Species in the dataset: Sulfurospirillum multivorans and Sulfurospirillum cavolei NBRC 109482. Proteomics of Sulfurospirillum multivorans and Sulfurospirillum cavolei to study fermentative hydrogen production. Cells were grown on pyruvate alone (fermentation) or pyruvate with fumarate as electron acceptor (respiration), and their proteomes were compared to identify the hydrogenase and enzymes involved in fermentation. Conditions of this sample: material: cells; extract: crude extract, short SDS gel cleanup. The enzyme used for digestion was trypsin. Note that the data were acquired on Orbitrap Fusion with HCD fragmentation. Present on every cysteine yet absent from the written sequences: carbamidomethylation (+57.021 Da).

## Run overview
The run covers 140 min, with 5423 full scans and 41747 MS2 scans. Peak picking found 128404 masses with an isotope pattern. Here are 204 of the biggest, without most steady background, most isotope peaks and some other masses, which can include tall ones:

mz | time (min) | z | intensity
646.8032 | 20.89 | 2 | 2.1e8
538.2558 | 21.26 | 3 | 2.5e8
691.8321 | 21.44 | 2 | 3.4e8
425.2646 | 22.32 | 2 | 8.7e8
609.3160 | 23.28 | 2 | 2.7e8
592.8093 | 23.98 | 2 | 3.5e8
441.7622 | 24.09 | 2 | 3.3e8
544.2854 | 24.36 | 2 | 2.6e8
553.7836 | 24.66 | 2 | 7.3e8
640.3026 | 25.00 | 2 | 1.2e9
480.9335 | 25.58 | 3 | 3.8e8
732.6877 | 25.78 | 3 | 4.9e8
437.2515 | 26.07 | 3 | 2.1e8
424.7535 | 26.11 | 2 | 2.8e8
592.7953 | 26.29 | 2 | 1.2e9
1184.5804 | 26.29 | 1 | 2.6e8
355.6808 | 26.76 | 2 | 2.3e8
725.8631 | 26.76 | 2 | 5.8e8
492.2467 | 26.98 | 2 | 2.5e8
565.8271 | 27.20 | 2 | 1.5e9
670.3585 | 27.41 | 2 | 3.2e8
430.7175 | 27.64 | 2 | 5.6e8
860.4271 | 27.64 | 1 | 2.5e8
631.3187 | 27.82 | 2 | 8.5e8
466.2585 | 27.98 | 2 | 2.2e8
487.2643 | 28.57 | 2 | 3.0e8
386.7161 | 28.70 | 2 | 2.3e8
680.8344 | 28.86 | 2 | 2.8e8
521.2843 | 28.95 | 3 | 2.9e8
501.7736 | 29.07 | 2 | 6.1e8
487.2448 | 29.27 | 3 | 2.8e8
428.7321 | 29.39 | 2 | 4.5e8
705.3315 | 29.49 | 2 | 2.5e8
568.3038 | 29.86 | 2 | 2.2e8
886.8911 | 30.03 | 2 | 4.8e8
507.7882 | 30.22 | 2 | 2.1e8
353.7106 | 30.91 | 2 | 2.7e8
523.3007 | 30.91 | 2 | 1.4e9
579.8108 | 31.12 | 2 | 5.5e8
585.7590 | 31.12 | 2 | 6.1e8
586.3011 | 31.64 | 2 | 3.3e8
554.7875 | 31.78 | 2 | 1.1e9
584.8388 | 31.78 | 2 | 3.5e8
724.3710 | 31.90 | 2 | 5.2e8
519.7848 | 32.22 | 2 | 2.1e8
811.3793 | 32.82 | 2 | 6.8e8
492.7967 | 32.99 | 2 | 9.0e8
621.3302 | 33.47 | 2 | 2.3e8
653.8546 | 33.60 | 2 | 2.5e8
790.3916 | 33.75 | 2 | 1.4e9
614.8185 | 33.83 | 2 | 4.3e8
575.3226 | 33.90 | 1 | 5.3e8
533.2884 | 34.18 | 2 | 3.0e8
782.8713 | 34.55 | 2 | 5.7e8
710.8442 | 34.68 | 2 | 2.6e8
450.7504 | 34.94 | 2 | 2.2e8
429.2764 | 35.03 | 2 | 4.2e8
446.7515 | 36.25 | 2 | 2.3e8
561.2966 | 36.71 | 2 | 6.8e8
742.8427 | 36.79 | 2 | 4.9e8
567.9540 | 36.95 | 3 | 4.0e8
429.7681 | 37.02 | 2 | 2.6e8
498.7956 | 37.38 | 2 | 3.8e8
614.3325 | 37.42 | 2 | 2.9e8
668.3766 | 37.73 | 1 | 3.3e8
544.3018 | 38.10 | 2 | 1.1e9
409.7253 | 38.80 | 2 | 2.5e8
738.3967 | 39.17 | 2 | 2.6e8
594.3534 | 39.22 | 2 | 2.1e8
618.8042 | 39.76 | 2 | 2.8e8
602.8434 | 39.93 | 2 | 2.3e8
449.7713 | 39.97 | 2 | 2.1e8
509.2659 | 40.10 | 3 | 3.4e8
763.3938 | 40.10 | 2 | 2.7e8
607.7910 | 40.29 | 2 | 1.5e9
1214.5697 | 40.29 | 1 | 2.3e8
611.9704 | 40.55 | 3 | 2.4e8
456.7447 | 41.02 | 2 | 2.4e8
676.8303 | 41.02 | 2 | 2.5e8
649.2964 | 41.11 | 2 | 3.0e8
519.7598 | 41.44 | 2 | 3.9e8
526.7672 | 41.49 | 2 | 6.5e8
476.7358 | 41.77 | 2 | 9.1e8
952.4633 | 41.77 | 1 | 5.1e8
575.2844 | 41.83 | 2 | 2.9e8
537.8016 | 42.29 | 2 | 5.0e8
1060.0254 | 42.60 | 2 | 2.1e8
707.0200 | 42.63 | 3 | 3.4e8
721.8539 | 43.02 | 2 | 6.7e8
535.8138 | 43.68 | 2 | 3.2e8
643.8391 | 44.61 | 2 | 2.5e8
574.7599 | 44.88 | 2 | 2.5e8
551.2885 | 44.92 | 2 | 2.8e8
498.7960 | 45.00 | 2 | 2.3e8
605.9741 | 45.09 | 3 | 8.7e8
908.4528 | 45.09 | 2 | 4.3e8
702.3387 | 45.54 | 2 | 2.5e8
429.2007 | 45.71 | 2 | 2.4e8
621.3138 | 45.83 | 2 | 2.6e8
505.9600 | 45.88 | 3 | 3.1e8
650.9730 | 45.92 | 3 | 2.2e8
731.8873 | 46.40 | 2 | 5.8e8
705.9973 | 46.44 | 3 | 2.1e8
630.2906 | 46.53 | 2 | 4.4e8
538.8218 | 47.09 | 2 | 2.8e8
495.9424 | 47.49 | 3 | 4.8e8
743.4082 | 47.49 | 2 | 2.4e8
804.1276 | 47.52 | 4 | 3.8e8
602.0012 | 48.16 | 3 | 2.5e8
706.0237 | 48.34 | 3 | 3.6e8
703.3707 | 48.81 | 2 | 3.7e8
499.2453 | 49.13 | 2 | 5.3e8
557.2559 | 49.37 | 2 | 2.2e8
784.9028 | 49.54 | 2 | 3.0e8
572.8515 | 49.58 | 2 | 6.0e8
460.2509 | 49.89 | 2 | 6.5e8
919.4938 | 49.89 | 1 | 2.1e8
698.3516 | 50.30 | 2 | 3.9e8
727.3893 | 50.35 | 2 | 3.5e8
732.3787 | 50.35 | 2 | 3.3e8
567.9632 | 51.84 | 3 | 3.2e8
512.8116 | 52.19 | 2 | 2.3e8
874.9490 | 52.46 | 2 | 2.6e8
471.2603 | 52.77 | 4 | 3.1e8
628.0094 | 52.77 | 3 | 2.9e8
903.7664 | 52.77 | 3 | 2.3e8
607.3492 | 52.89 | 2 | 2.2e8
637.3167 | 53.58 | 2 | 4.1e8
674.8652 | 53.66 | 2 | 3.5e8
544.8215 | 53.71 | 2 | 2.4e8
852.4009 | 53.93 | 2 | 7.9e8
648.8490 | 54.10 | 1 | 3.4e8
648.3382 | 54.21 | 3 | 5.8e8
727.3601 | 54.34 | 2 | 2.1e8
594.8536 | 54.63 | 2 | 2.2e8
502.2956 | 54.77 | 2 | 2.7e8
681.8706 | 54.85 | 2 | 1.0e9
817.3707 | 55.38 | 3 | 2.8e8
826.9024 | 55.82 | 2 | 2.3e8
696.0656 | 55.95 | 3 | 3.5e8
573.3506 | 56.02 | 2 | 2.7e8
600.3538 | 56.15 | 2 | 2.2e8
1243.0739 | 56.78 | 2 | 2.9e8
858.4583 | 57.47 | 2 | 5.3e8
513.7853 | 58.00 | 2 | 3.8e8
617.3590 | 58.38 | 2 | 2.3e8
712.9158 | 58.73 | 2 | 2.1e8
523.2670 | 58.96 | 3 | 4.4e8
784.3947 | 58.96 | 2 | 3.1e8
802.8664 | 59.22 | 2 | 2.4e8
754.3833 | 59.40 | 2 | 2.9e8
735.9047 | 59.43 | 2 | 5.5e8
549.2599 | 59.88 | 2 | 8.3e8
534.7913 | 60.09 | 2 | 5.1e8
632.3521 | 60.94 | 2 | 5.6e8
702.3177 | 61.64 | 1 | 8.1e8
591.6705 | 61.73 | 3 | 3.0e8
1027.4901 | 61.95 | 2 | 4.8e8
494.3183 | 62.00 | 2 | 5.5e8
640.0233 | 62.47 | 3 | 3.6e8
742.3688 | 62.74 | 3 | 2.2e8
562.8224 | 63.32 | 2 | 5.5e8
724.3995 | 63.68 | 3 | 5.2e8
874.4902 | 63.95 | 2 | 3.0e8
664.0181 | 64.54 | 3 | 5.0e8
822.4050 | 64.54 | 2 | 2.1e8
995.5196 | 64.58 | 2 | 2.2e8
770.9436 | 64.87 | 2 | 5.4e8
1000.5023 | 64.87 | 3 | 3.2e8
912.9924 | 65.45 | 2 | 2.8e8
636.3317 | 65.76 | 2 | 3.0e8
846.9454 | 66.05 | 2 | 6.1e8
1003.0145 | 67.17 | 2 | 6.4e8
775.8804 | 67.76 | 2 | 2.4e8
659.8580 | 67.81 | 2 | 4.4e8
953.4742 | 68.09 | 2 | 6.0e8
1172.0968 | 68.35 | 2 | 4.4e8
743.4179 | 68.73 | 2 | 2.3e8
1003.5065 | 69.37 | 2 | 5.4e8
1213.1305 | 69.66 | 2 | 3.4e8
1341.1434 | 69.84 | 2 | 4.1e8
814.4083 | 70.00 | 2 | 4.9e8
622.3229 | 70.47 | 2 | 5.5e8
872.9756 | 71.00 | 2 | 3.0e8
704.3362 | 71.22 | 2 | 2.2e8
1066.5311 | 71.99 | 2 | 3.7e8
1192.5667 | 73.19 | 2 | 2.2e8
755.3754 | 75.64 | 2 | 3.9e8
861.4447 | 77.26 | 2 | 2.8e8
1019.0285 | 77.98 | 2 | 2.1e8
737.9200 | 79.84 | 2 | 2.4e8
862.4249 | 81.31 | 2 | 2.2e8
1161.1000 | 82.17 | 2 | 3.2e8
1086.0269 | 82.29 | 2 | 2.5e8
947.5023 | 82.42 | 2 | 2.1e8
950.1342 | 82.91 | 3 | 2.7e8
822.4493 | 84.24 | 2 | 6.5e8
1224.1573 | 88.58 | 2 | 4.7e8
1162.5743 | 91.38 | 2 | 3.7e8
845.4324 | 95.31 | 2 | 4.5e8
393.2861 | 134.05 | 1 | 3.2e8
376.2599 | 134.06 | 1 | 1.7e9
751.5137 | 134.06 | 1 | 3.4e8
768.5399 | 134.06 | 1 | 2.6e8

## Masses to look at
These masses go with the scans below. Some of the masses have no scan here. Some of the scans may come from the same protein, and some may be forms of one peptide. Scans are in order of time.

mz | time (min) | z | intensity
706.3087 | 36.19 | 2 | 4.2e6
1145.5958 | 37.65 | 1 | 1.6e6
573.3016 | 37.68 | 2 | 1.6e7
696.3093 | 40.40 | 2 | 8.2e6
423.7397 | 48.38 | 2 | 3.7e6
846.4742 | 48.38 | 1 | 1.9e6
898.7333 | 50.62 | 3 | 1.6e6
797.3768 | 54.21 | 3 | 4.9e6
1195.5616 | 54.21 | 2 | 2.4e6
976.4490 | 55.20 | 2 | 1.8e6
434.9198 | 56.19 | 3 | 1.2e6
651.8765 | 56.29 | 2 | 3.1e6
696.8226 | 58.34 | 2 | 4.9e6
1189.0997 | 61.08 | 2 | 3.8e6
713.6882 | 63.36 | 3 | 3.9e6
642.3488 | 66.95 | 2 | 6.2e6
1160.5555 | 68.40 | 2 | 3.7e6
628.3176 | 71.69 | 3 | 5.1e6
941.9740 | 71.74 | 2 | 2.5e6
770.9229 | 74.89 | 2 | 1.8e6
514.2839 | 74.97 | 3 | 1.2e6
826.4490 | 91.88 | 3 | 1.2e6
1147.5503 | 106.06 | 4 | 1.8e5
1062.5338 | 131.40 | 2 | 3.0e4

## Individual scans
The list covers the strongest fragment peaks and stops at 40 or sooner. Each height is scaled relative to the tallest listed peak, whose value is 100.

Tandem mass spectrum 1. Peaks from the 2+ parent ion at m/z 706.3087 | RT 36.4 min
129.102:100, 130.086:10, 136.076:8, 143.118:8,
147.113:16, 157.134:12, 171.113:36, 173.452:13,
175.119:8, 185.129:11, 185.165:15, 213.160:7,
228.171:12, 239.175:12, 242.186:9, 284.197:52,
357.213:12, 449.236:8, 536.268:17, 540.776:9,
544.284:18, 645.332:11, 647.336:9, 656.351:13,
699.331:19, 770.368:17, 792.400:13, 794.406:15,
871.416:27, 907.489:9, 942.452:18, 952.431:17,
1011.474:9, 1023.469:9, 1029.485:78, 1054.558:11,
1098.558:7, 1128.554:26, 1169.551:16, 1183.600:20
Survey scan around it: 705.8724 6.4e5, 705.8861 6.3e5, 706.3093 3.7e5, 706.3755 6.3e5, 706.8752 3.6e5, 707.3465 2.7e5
Suggested sequence: IDCACFTPNTGR (fairly confident, 90%)
Source protein: 2-hydroxyglutaryl-CoA dehydratase (SMUL_2811, A0AA86AP16)
Ion assignments:
175.119: y(1)
544.284: y(5)
645.332: y(6)
792.400: y(7)
952.431: y(8)
1023.469: y(9)
Probable co-eluting peptide: VKEFFEKELNK (2+), giving y(1) 147.113, b(2) 228.171, b(3) 357.213, y(7) 907.489, y(8) 1054.558, y(9) 1183.600

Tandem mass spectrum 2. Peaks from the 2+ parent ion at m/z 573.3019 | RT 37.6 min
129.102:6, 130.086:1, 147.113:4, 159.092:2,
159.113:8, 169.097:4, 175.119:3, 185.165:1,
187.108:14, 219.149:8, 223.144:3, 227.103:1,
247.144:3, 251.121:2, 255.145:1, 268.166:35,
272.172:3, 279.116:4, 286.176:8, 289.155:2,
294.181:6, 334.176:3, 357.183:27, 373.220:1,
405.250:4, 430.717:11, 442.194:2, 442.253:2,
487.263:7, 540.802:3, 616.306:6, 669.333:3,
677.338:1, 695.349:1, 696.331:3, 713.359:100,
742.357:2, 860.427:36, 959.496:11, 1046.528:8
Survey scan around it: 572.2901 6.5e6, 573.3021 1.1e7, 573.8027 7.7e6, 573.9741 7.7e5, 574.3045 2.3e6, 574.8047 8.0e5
Suggested sequence: VSVFPENTPR (confident, 99%)
Source protein: 2-hydroxyglutaryl-CoA dehydratase (SMUL_2811, A0AA86AP16)
Ion assignments:
159.113: a(2)
169.097: b(2)-H2O
175.119: y(1)
187.108: b(2)
219.149: internal-VF-CO
227.103: internal-PE
247.144: internal-VF
255.145: y(2)-NH3
268.166: b(3)-H2O
272.172: y(2)
286.176: b(3)
334.176: internal-SVF
357.183: y(6)++
373.220: y(3)
430.717: y(7)++
442.194: internal-PENT
487.263: y(4)
616.306: y(5)
695.349: y(6)-H2O
696.331: y(6)-NH3
713.359: y(6)
860.427: y(7)
959.496: y(8)
1046.528: y(9)

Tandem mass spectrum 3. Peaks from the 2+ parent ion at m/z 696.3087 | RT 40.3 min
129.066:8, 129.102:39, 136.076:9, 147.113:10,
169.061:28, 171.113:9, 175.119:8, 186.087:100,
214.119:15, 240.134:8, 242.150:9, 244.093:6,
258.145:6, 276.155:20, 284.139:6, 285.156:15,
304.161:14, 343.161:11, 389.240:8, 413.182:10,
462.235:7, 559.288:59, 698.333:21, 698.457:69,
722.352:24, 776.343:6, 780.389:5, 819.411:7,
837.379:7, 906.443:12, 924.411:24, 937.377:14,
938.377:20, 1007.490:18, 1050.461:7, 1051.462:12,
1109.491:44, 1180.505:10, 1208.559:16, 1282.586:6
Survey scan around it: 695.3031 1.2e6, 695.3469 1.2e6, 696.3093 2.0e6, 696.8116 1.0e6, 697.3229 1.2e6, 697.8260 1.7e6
Suggested sequence: VNELCDELDER (fairly confident, 90%)
Source protein: 2-hydroxyglutaryl-CoA dehydratase (SMUL_2811, A0AA86AP16)
Ion assignments:
175.119: y(1)
214.119: b(2)
304.161: y(2)
343.161: b(3)
776.343: y(6)

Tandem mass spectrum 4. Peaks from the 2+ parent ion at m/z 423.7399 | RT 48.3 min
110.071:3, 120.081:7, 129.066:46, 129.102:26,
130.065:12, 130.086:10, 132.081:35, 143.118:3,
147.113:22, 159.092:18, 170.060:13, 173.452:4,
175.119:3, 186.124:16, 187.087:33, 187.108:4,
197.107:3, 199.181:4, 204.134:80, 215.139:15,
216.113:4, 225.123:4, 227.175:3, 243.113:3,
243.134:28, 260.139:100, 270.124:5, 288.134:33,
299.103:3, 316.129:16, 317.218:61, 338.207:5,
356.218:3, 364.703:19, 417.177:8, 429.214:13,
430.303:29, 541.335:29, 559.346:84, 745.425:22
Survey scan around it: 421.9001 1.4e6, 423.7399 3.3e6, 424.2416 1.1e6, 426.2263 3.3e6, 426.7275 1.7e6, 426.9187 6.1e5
Suggested sequence: TWELLGK (confident, 99%)
Source protein: 2-hydroxyglutaryl-CoA dehydratase (SMUL_2811, A0AA86AP16)
Ion assignments:
129.102: y(1)-H2O
130.086: y(1)-NH3
147.113: y(1)
159.092: W immonium
186.124: y(2)-H2O
187.108: y(2)-NH3
199.181: internal-LL-CO
204.134: y(2)
215.139: internal-EL-CO
225.123: internal-EL-H2O
227.175: internal-LL
243.134: internal-EL
260.139: a(2)
270.124: b(2)-H2O
288.134: b(2)
316.129: internal-WE
317.218: y(3)
338.207: internal-ELL-H2O
356.218: internal-ELL
364.703: y(6)-NH3++
417.177: b(3)
429.214: internal-WEL
430.303: y(4)
541.335: y(5)-H2O
559.346: y(5)
745.425: y(6)

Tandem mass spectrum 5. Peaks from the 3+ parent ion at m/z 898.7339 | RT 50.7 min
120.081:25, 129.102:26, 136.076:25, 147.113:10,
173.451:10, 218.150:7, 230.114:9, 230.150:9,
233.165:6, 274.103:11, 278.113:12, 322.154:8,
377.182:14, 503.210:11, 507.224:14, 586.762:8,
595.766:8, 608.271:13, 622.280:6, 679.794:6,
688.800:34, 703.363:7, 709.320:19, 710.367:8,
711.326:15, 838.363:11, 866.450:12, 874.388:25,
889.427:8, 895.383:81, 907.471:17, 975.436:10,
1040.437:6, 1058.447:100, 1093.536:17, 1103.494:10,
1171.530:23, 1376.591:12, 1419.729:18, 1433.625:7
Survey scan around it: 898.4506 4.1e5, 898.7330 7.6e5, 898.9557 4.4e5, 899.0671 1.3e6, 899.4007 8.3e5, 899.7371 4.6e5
Suggested sequence: LQHTCAYTQSADFIYGETTCEAK (confident, 99%)
Source protein: 2-hydroxyglutaryl-CoA dehydratase (SMUL_2811, A0AA86AP16)
Ion assignments:
120.081: F immonium
129.102: y(1)-H2O
136.076: Y immonium
147.113: y(1)
218.150: y(2)
230.114: internal-TQ
274.103: internal-SAD
507.224: y(4)
586.762: b(10)-H2O++
595.766: b(10)++
608.271: y(5)
622.280: b(5)-H2O
679.794: b(12)-H2O++
688.800: b(12)++
709.320: y(6)
711.326: b(6)
838.363: y(7)
874.388: b(7)
895.383: y(8)
975.436: b(8)
1040.437: y(9)-H2O
1058.447: y(9)
1103.494: b(9)
1171.530: y(10)
1376.591: b(12)
1433.625: y(12)

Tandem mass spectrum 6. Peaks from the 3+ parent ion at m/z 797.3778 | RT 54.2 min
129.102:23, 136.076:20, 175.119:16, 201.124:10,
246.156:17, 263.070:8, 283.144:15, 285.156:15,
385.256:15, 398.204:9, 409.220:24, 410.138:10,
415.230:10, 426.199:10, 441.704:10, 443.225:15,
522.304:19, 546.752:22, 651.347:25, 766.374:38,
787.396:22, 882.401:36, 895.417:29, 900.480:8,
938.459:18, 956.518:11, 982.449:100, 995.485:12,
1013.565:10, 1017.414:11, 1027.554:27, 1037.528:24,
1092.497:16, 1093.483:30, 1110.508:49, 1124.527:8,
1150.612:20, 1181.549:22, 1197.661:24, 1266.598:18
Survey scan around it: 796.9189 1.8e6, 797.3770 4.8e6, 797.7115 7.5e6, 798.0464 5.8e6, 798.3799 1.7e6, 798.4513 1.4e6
Suggested sequence: YFKDNVDIEGVQSEDELYAR (confident, 99%)
Source protein: 2-hydroxyglutaryl-CoA dehydratase (SMUL_2811, A0AA86AP16)
Ion assignments:
136.076: Y immonium
175.119: y(1)
246.156: y(2)
283.144: a(2)
409.220: y(3)
441.704: b(7)++
522.304: y(4)
546.752: y(9)-H2O++
651.347: y(5)
766.374: y(6)
882.401: b(7)
895.417: y(7)
982.449: y(8)
995.485: b(8)
1092.497: y(9)-H2O
1093.483: y(9)-NH3
1110.508: y(9)
1124.527: b(9)
1181.549: b(10)
1266.598: y(11)
Probable co-eluting peptide: GGVALGIAEQTNVPLR (2+), giving b(4) 285.156, y(3) 385.256, y(8) 956.518, y(9) 1027.554, y(11) 1197.661

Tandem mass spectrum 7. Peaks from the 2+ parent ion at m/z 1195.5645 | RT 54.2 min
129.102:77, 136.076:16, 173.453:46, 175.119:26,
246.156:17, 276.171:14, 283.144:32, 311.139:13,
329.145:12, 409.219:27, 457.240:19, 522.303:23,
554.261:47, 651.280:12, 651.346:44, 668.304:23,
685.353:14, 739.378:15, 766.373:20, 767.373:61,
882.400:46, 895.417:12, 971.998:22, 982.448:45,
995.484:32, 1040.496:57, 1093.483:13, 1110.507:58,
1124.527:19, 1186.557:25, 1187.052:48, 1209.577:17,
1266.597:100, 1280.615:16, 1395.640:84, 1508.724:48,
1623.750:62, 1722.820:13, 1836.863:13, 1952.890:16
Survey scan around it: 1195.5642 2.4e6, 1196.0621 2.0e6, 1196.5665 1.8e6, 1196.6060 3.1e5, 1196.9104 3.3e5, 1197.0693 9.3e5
Same neutral mass as scan 6, in a different charge state and at about the same time. The peaks in common include scan 6's y(3), y(4), y(5), y(6), y(7), y(8), y(9) and y(11).
Suggested sequence: YFKDNVDIEGVQSEDELYAR (confident, 99%)
Source protein: 2-hydroxyglutaryl-CoA dehydratase (SMUL_2811, A0AA86AP16)
Ion assignments:
136.076: Y immonium
175.119: y(1)
246.156: y(2)
276.171: internal-FK
283.144: a(2)
311.139: b(2)
329.145: internal-DNV
409.219: y(3)
457.240: internal-KDNV
522.303: y(4)
554.261: b(4)
651.280: b(5)-NH3
651.346: y(5)
668.304: b(5)
739.378: a(6)
766.373: y(6)
767.373: b(6)
882.400: b(7)
895.417: y(7)
982.448: y(8)
995.484: b(8)
1040.496: y(18)++
1093.483: y(9)-NH3
1110.507: y(9)
1124.527: b(9)
1186.557: p-H2O++
1187.052: p-NH3++
1209.577: y(10)
1266.597: y(11)
1280.615: b(11)
1395.640: y(12)
1508.724: y(13)
1623.750: y(14)
1722.820: y(15)
1836.863: y(16)

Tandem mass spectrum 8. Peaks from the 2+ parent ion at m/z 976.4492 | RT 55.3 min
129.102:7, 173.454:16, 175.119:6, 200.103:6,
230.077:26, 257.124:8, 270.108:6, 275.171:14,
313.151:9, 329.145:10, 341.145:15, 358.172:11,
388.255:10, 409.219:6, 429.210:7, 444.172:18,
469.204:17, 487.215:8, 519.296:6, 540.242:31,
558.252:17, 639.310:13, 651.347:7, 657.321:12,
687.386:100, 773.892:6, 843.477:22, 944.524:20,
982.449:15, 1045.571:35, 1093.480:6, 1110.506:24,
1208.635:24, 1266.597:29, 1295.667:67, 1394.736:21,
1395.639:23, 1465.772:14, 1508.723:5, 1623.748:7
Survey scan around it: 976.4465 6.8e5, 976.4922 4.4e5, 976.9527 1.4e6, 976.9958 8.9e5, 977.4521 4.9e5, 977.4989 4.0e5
Against scan 6, the neutral mass is about 438.23 Da lighter. Recurring here: that scan's y(1), y(3), y(5), y(8), y(9) and y(11). Moved by the same mass: scan 6's b(7) to 444.172 (b(4) here).
Suggested sequence: DNVDIEGVQSEDELYAR (confident, 99%)
Source protein: 2-hydroxyglutaryl-CoA dehydratase (SMUL_2811, A0AA86AP16)
Ion assignments:
175.119: y(1)
230.077: b(2)
329.145: b(3)
409.219: y(3)
444.172: b(4)
651.347: y(5)
982.449: y(8)
1093.480: y(9)-NH3
1110.506: y(9)
1266.597: y(11)
1395.639: y(12)
1508.723: y(13)
1623.748: y(14)
Probable co-eluting peptide: ETGAQAVSYTTGVPAMIGAK (2+), giving y(3) 275.171, y(4) 388.255, b(5) 487.215, y(5) 519.296, b(6) 558.252, b(7) 657.321, y(7) 687.386, y(9) 843.477, y(10) 944.524, y(11) 1045.571, y(12) 1208.635, y(13) 1295.667, y(14) 1394.736, y(15) 1465.772

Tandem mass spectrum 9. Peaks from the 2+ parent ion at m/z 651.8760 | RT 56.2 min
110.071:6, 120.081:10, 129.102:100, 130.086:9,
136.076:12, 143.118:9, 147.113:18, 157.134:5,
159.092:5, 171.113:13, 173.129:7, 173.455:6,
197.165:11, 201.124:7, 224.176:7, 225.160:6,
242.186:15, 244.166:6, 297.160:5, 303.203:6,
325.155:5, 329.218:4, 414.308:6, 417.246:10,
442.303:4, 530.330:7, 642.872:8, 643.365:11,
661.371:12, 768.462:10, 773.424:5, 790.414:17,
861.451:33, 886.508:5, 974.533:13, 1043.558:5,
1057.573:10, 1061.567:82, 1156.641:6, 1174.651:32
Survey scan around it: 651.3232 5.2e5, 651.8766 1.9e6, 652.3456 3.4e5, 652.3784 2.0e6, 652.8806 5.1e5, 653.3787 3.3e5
Suggested sequence: KLSLAEMLNGVK (confident, 99%)
Source protein: 2-hydroxyglutaryl-CoA dehydratase (SMUL_2811, A0AA86AP16)
Ion assignments:
129.102: y(1)-H2O
130.086: y(1)-NH3
147.113: y(1)
173.129: internal-LS-CO
201.124: internal-LS
224.176: b(2)-H2O
225.160: b(2)-NH3
242.186: b(2)
303.203: y(3)
329.218: b(3)
414.308: a(4)
417.246: y(4)
442.303: b(4)
530.330: y(5)
642.872: p-H2O++
643.365: p-NH3++
661.371: y(6)
773.424: b(7)
790.414: y(7)
861.451: y(8)
886.508: b(8)
974.533: y(9)
1043.558: y(10)-H2O
1057.573: b(10)
1061.567: y(10)
1156.641: b(11)
1174.651: y(11)

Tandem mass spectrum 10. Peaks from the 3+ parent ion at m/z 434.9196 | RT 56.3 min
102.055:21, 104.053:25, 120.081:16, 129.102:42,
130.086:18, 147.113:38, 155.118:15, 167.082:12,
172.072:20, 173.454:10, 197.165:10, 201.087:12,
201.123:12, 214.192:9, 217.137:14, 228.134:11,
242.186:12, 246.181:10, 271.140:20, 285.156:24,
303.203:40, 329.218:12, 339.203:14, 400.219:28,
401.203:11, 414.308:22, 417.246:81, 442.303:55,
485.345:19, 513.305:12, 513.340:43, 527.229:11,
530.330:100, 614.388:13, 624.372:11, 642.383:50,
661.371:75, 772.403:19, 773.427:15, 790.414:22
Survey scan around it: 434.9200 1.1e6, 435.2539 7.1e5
The same neutral mass as scan 9, at another charge and at about the same time. Recurring here: scan 9's b(4), b(7), y(1), y(3), y(4), y(5), y(6) and y(7).
Suggested sequence: KLSLAEMLNGVK (confident, 99%)
Source protein: 2-hydroxyglutaryl-CoA dehydratase (SMUL_2811, A0AA86AP16)
Ion assignments:
102.055: E immonium
104.053: M immonium
129.102: y(1)-H2O
130.086: y(1)-NH3
147.113: y(1)
172.072: internal-NG
201.087: internal-AE
201.123: internal-LS
214.192: a(2)
228.134: internal-LN
242.186: b(2)
246.181: y(2)
271.140: internal-NGV
285.156: internal-LNG
303.203: y(3)
329.218: b(3)
400.219: y(4)-NH3
401.203: internal-SLAE
414.308: a(4)
417.246: y(4)
442.303: b(4)
485.345: a(5)
513.305: y(5)-NH3
513.340: b(5)
530.330: y(5)
614.388: a(6)
624.372: b(6)-H2O
642.383: b(6)
661.371: y(6)
772.403: y(7)-H2O
773.427: b(7)
790.414: y(7)

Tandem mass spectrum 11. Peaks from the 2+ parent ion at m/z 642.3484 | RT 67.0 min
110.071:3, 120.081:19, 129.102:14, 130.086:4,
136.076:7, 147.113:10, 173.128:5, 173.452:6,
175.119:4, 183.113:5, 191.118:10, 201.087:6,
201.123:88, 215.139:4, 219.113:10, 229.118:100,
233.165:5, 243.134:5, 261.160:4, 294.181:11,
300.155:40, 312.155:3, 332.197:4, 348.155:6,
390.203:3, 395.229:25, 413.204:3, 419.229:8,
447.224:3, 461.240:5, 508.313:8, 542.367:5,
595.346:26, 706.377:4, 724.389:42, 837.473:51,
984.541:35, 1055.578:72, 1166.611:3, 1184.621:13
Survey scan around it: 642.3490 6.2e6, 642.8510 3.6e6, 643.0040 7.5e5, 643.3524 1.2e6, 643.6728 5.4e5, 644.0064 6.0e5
Suggested sequence: VEAFLESITFK (confident, 99%)
Source protein: 2-hydroxyglutaryl-CoA dehydratase (SMUL_2811, A0AA86AP16)
Ion assignments:
120.081: F immonium
129.102: y(1)-H2O
130.086: y(1)-NH3
147.113: y(1)
191.118: internal-AF-CO
201.087: internal-EA
201.123: a(2)
215.139: internal-IT
219.113: internal-AF
229.118: b(2)
233.165: internal-FL-CO
243.134: internal-LE
261.160: internal-FL
294.181: y(2)
300.155: b(3)
332.197: internal-AFL
348.155: internal-EAF
390.203: internal-FLE
395.229: y(3)
419.229: a(4)
447.224: b(4)
461.240: internal-EAFL
508.313: y(4)
595.346: y(5)
706.377: y(6)-H2O
724.389: y(6)
837.473: y(7)
984.541: y(8)
1055.578: y(9)
1166.611: y(10)-H2O
1184.621: y(10)

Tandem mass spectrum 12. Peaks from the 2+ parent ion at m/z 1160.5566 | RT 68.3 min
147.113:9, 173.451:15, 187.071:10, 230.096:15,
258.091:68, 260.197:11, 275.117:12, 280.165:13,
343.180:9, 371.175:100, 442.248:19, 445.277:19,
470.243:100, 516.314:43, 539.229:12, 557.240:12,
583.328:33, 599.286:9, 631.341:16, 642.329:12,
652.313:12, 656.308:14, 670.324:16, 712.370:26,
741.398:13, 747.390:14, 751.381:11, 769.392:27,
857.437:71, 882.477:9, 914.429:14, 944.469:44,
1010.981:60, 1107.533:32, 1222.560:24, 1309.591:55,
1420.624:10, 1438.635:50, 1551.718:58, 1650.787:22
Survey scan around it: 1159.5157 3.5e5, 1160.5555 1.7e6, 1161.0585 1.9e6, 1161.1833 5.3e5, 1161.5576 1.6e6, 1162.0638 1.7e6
Suggested sequence: EGIPCLVIESDYSPEDAGQIK (confident, 99%)
Source protein: 2-hydroxyglutaryl-CoA dehydratase (SMUL_2811, A0AA86AP16)
Ion assignments:
147.113: y(1)
187.071: b(2)
230.096: internal-PC-CO
258.091: internal-PC
260.197: y(2)
371.175: internal-IPC
445.277: y(4)
470.243: internal-PCLV
516.314: y(5)
539.229: b(5)-H2O
557.240: b(5)
583.328: internal-PCLVI
631.341: y(6)
642.329: a(6)
652.313: b(6)-H2O
670.324: b(6)
712.370: internal-PCLVIE
741.398: a(7)
751.381: b(7)-H2O
769.392: b(7)
857.437: y(8)
882.477: b(8)
944.469: y(9)
1010.981: y(18)++
1107.533: y(10)
1222.560: y(11)
1309.591: y(12)
1420.624: y(13)-H2O
1438.635: y(13)
1551.718: y(14)
1650.787: y(15)

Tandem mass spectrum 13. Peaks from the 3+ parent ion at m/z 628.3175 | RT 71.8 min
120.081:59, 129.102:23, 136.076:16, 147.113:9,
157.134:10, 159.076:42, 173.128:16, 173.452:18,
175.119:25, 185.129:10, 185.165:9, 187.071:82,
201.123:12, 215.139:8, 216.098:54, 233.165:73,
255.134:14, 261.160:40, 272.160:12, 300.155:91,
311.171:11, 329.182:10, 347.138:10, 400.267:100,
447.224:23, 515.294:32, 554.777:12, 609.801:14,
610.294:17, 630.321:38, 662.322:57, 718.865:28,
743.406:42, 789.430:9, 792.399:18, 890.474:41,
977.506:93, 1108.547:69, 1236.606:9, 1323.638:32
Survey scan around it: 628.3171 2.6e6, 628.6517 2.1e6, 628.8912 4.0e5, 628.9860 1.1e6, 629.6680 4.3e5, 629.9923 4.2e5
Suggested sequence: DALFISQMSFLDDPKR (confident, 99%)
Source protein: 2-hydroxyglutaryl-CoA dehydratase (SMUL_2811, A0AA86AP16)
Ion assignments:
120.081: F immonium
157.134: internal-AL-CO
159.076: a(2)
173.128: internal-IS-CO
175.119: y(1)
185.129: internal-AL
187.071: b(2)
201.123: internal-IS
216.098: internal-SQ
233.165: internal-LF-CO
261.160: internal-LF
272.160: a(3)
300.155: b(3)
311.171: internal-ISQ-H2O
329.182: internal-ISQ
347.138: internal-SQM
400.267: y(3)
447.224: b(4)
515.294: y(4)
554.777: y(9)++
609.801: y(10)-H2O++
610.294: y(10)-NH3++
630.321: y(5)
662.322: y(11)++
718.865: y(12)++
743.406: y(6)
792.399: y(13)++
890.474: y(7)
977.506: y(8)
1108.547: y(9)
1236.606: y(10)
1323.638: y(11)

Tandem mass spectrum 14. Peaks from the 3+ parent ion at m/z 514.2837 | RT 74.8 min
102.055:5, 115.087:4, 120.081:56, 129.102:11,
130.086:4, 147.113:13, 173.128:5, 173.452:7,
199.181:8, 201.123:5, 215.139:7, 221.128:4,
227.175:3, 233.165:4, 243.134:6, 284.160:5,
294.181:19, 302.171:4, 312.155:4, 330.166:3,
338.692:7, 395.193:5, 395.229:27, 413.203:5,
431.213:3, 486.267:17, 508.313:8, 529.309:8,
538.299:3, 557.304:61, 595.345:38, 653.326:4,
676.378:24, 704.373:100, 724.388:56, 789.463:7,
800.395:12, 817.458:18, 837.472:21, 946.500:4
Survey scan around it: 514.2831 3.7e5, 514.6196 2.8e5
Relative to scan 11, this peptide measures about 257.15 Da heavier. The peaks in common include scan 11's y(1), y(2), y(3), y(4), y(5), y(6) and y(7). Shifted by that mass: scan 11's b(2) to 486.267 (b(4) here), b(3) to 557.304 (b(5) here), b(4) to 704.373 (b(6) here).
Suggested sequence: TRVEAFLESITFK (confident, 99%)
Source protein: 2-hydroxyglutaryl-CoA dehydratase (SMUL_2811, A0AA86AP16)
Ion assignments:
102.055: E immonium
120.081: F immonium
129.102: y(1)-H2O
130.086: y(1)-NH3
147.113: y(1)
173.128: internal-SI-CO
201.123: internal-SI
215.139: internal-IT
243.134: internal-LE
284.160: internal-SIT-H2O
294.181: y(2)
302.171: internal-SIT
312.155: internal-LES-H2O
330.166: internal-LES
395.229: y(3)
431.213: internal-ESIT
486.267: b(4)
508.313: y(4)
529.309: a(5)
557.304: b(5)
595.345: y(5)
676.378: a(6)
704.373: b(6)
724.388: y(6)
789.463: a(7)
817.458: b(7)
837.472: y(7)
946.500: b(8)

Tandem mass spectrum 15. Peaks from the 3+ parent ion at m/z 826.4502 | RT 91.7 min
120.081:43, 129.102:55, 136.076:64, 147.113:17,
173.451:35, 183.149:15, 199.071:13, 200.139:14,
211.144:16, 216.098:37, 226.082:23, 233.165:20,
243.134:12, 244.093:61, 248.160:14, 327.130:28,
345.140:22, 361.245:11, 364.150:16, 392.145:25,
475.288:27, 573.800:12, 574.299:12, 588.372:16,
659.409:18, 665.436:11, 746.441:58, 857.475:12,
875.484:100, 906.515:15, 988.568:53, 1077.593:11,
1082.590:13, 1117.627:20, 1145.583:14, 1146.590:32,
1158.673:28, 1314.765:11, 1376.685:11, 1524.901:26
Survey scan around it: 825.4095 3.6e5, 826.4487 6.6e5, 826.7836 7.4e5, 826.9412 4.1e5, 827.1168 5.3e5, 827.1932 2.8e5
Suggested sequence: NETFDFAKPIGVGLIESAINLTK (confident, 99%)
Source protein: Nucleoside phosphorylase (SMUL_0114, A0AA86E153)
Ion assignments:
120.081: F immonium
129.102: y(1)-H2O
147.113: y(1)
183.149: internal-PI-CO
200.139: internal-AK
211.144: internal-PI
216.098: a(2)
226.082: b(2)-H2O
243.134: internal-IE
244.093: b(2)
248.160: y(2)
327.130: b(3)-H2O
345.140: b(3)
361.245: y(3)
364.150: internal-TFD
475.288: y(4)
588.372: y(5)
659.409: y(6)
746.441: y(7)
857.475: y(8)-H2O
875.484: y(8)
988.568: y(9)
1117.627: y(21)++
1158.673: y(11)
1314.765: y(13)
1376.685: b(13)
1524.901: y(15)

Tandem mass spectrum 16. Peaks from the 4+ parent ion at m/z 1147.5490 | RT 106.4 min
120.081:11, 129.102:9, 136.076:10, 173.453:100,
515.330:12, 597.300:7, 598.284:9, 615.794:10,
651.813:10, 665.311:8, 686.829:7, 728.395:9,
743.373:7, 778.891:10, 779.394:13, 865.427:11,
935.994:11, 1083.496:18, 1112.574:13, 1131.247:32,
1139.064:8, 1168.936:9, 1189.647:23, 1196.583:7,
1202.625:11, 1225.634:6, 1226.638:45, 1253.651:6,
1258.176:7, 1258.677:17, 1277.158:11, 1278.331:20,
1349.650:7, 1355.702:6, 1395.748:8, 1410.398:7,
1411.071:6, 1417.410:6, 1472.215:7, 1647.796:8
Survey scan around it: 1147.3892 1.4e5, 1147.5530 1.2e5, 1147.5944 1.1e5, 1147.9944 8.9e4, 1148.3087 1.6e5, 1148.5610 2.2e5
Suggested sequence: no peptide assigned

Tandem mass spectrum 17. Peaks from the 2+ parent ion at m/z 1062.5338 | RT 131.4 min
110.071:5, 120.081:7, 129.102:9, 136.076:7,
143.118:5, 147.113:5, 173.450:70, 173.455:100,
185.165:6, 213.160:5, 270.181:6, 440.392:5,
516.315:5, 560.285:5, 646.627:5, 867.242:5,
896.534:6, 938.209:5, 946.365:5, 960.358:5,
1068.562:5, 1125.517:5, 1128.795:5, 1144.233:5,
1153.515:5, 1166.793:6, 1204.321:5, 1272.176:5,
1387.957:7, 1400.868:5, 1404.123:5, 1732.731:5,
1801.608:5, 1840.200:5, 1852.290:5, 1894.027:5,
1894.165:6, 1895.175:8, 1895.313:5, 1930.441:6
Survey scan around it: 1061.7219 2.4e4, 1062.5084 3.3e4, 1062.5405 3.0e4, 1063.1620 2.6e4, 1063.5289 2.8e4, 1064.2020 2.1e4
Suggested sequence: unassigned

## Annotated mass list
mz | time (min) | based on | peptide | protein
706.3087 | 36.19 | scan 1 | IDCACFTPNTGR | 2-hydroxyglutaryl-CoA dehydratase (A0AA86AP16)
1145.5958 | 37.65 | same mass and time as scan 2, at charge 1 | VSVFPENTPR | 2-hydroxyglutaryl-CoA dehydratase (A0AA86AP16)
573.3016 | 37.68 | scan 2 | VSVFPENTPR | 2-hydroxyglutaryl-CoA dehydratase (A0AA86AP16)
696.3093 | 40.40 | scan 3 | VNELCDELDER | 2-hydroxyglutaryl-CoA dehydratase (A0AA86AP16)
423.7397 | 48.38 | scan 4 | TWELLGK | 2-hydroxyglutaryl-CoA dehydratase (A0AA86AP16)
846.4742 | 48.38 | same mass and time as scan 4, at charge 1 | TWELLGK | 2-hydroxyglutaryl-CoA dehydratase (A0AA86AP16)
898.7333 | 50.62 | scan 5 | LQHTCAYTQSADFIYGETTCEAK | 2-hydroxyglutaryl-CoA dehydratase (A0AA86AP16)
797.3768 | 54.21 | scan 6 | YFKDNVDIEGVQSEDELYAR | 2-hydroxyglutaryl-CoA dehydratase (A0AA86AP16)
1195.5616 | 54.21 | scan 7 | YFKDNVDIEGVQSEDELYAR | 2-hydroxyglutaryl-CoA dehydratase (A0AA86AP16)
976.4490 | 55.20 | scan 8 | DNVDIEGVQSEDELYAR | 2-hydroxyglutaryl-CoA dehydratase (A0AA86AP16)
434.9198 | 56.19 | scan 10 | KLSLAEMLNGVK | 2-hydroxyglutaryl-CoA dehydratase (A0AA86AP16)
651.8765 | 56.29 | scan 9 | KLSLAEMLNGVK | 2-hydroxyglutaryl-CoA dehydratase (A0AA86AP16)
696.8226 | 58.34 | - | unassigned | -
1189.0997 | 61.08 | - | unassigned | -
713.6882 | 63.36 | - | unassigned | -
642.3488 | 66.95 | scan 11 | VEAFLESITFK | 2-hydroxyglutaryl-CoA dehydratase (A0AA86AP16)
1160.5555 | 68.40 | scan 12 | EGIPCLVIESDYSPEDAGQIK | 2-hydroxyglutaryl-CoA dehydratase (A0AA86AP16)
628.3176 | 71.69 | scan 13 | DALFISQMSFLDDPKR | 2-hydroxyglutaryl-CoA dehydratase (A0AA86AP16)
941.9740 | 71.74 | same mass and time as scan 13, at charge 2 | DALFISQMSFLDDPKR | 2-hydroxyglutaryl-CoA dehydratase (A0AA86AP16)
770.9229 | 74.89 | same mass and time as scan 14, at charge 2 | TRVEAFLESITFK | 2-hydroxyglutaryl-CoA dehydratase (A0AA86AP16)
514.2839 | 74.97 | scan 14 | TRVEAFLESITFK | 2-hydroxyglutaryl-CoA dehydratase (A0AA86AP16)
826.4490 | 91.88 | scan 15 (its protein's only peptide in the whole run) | NETFDFAKPIGVGLIESAINLTK | Nucleoside phosphorylase (A0AA86E153) (rests on one peptide)
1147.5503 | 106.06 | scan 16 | unassigned | -
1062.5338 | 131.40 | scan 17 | unassigned | -

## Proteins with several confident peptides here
- Scans 1, 2, 3, 4, 5, 6, 7, 8, 9, 10, 11, 12, 13 and 14: 12 peptides of 2-hydroxyglutaryl-CoA dehydratase (SMUL_2811, A0AA86AP16). These scans cover residues 127-149, 152-158, 197-208, 237-252, 257-267, 272-281, 318-337, 345-356 and 397-430 of its 439 residues.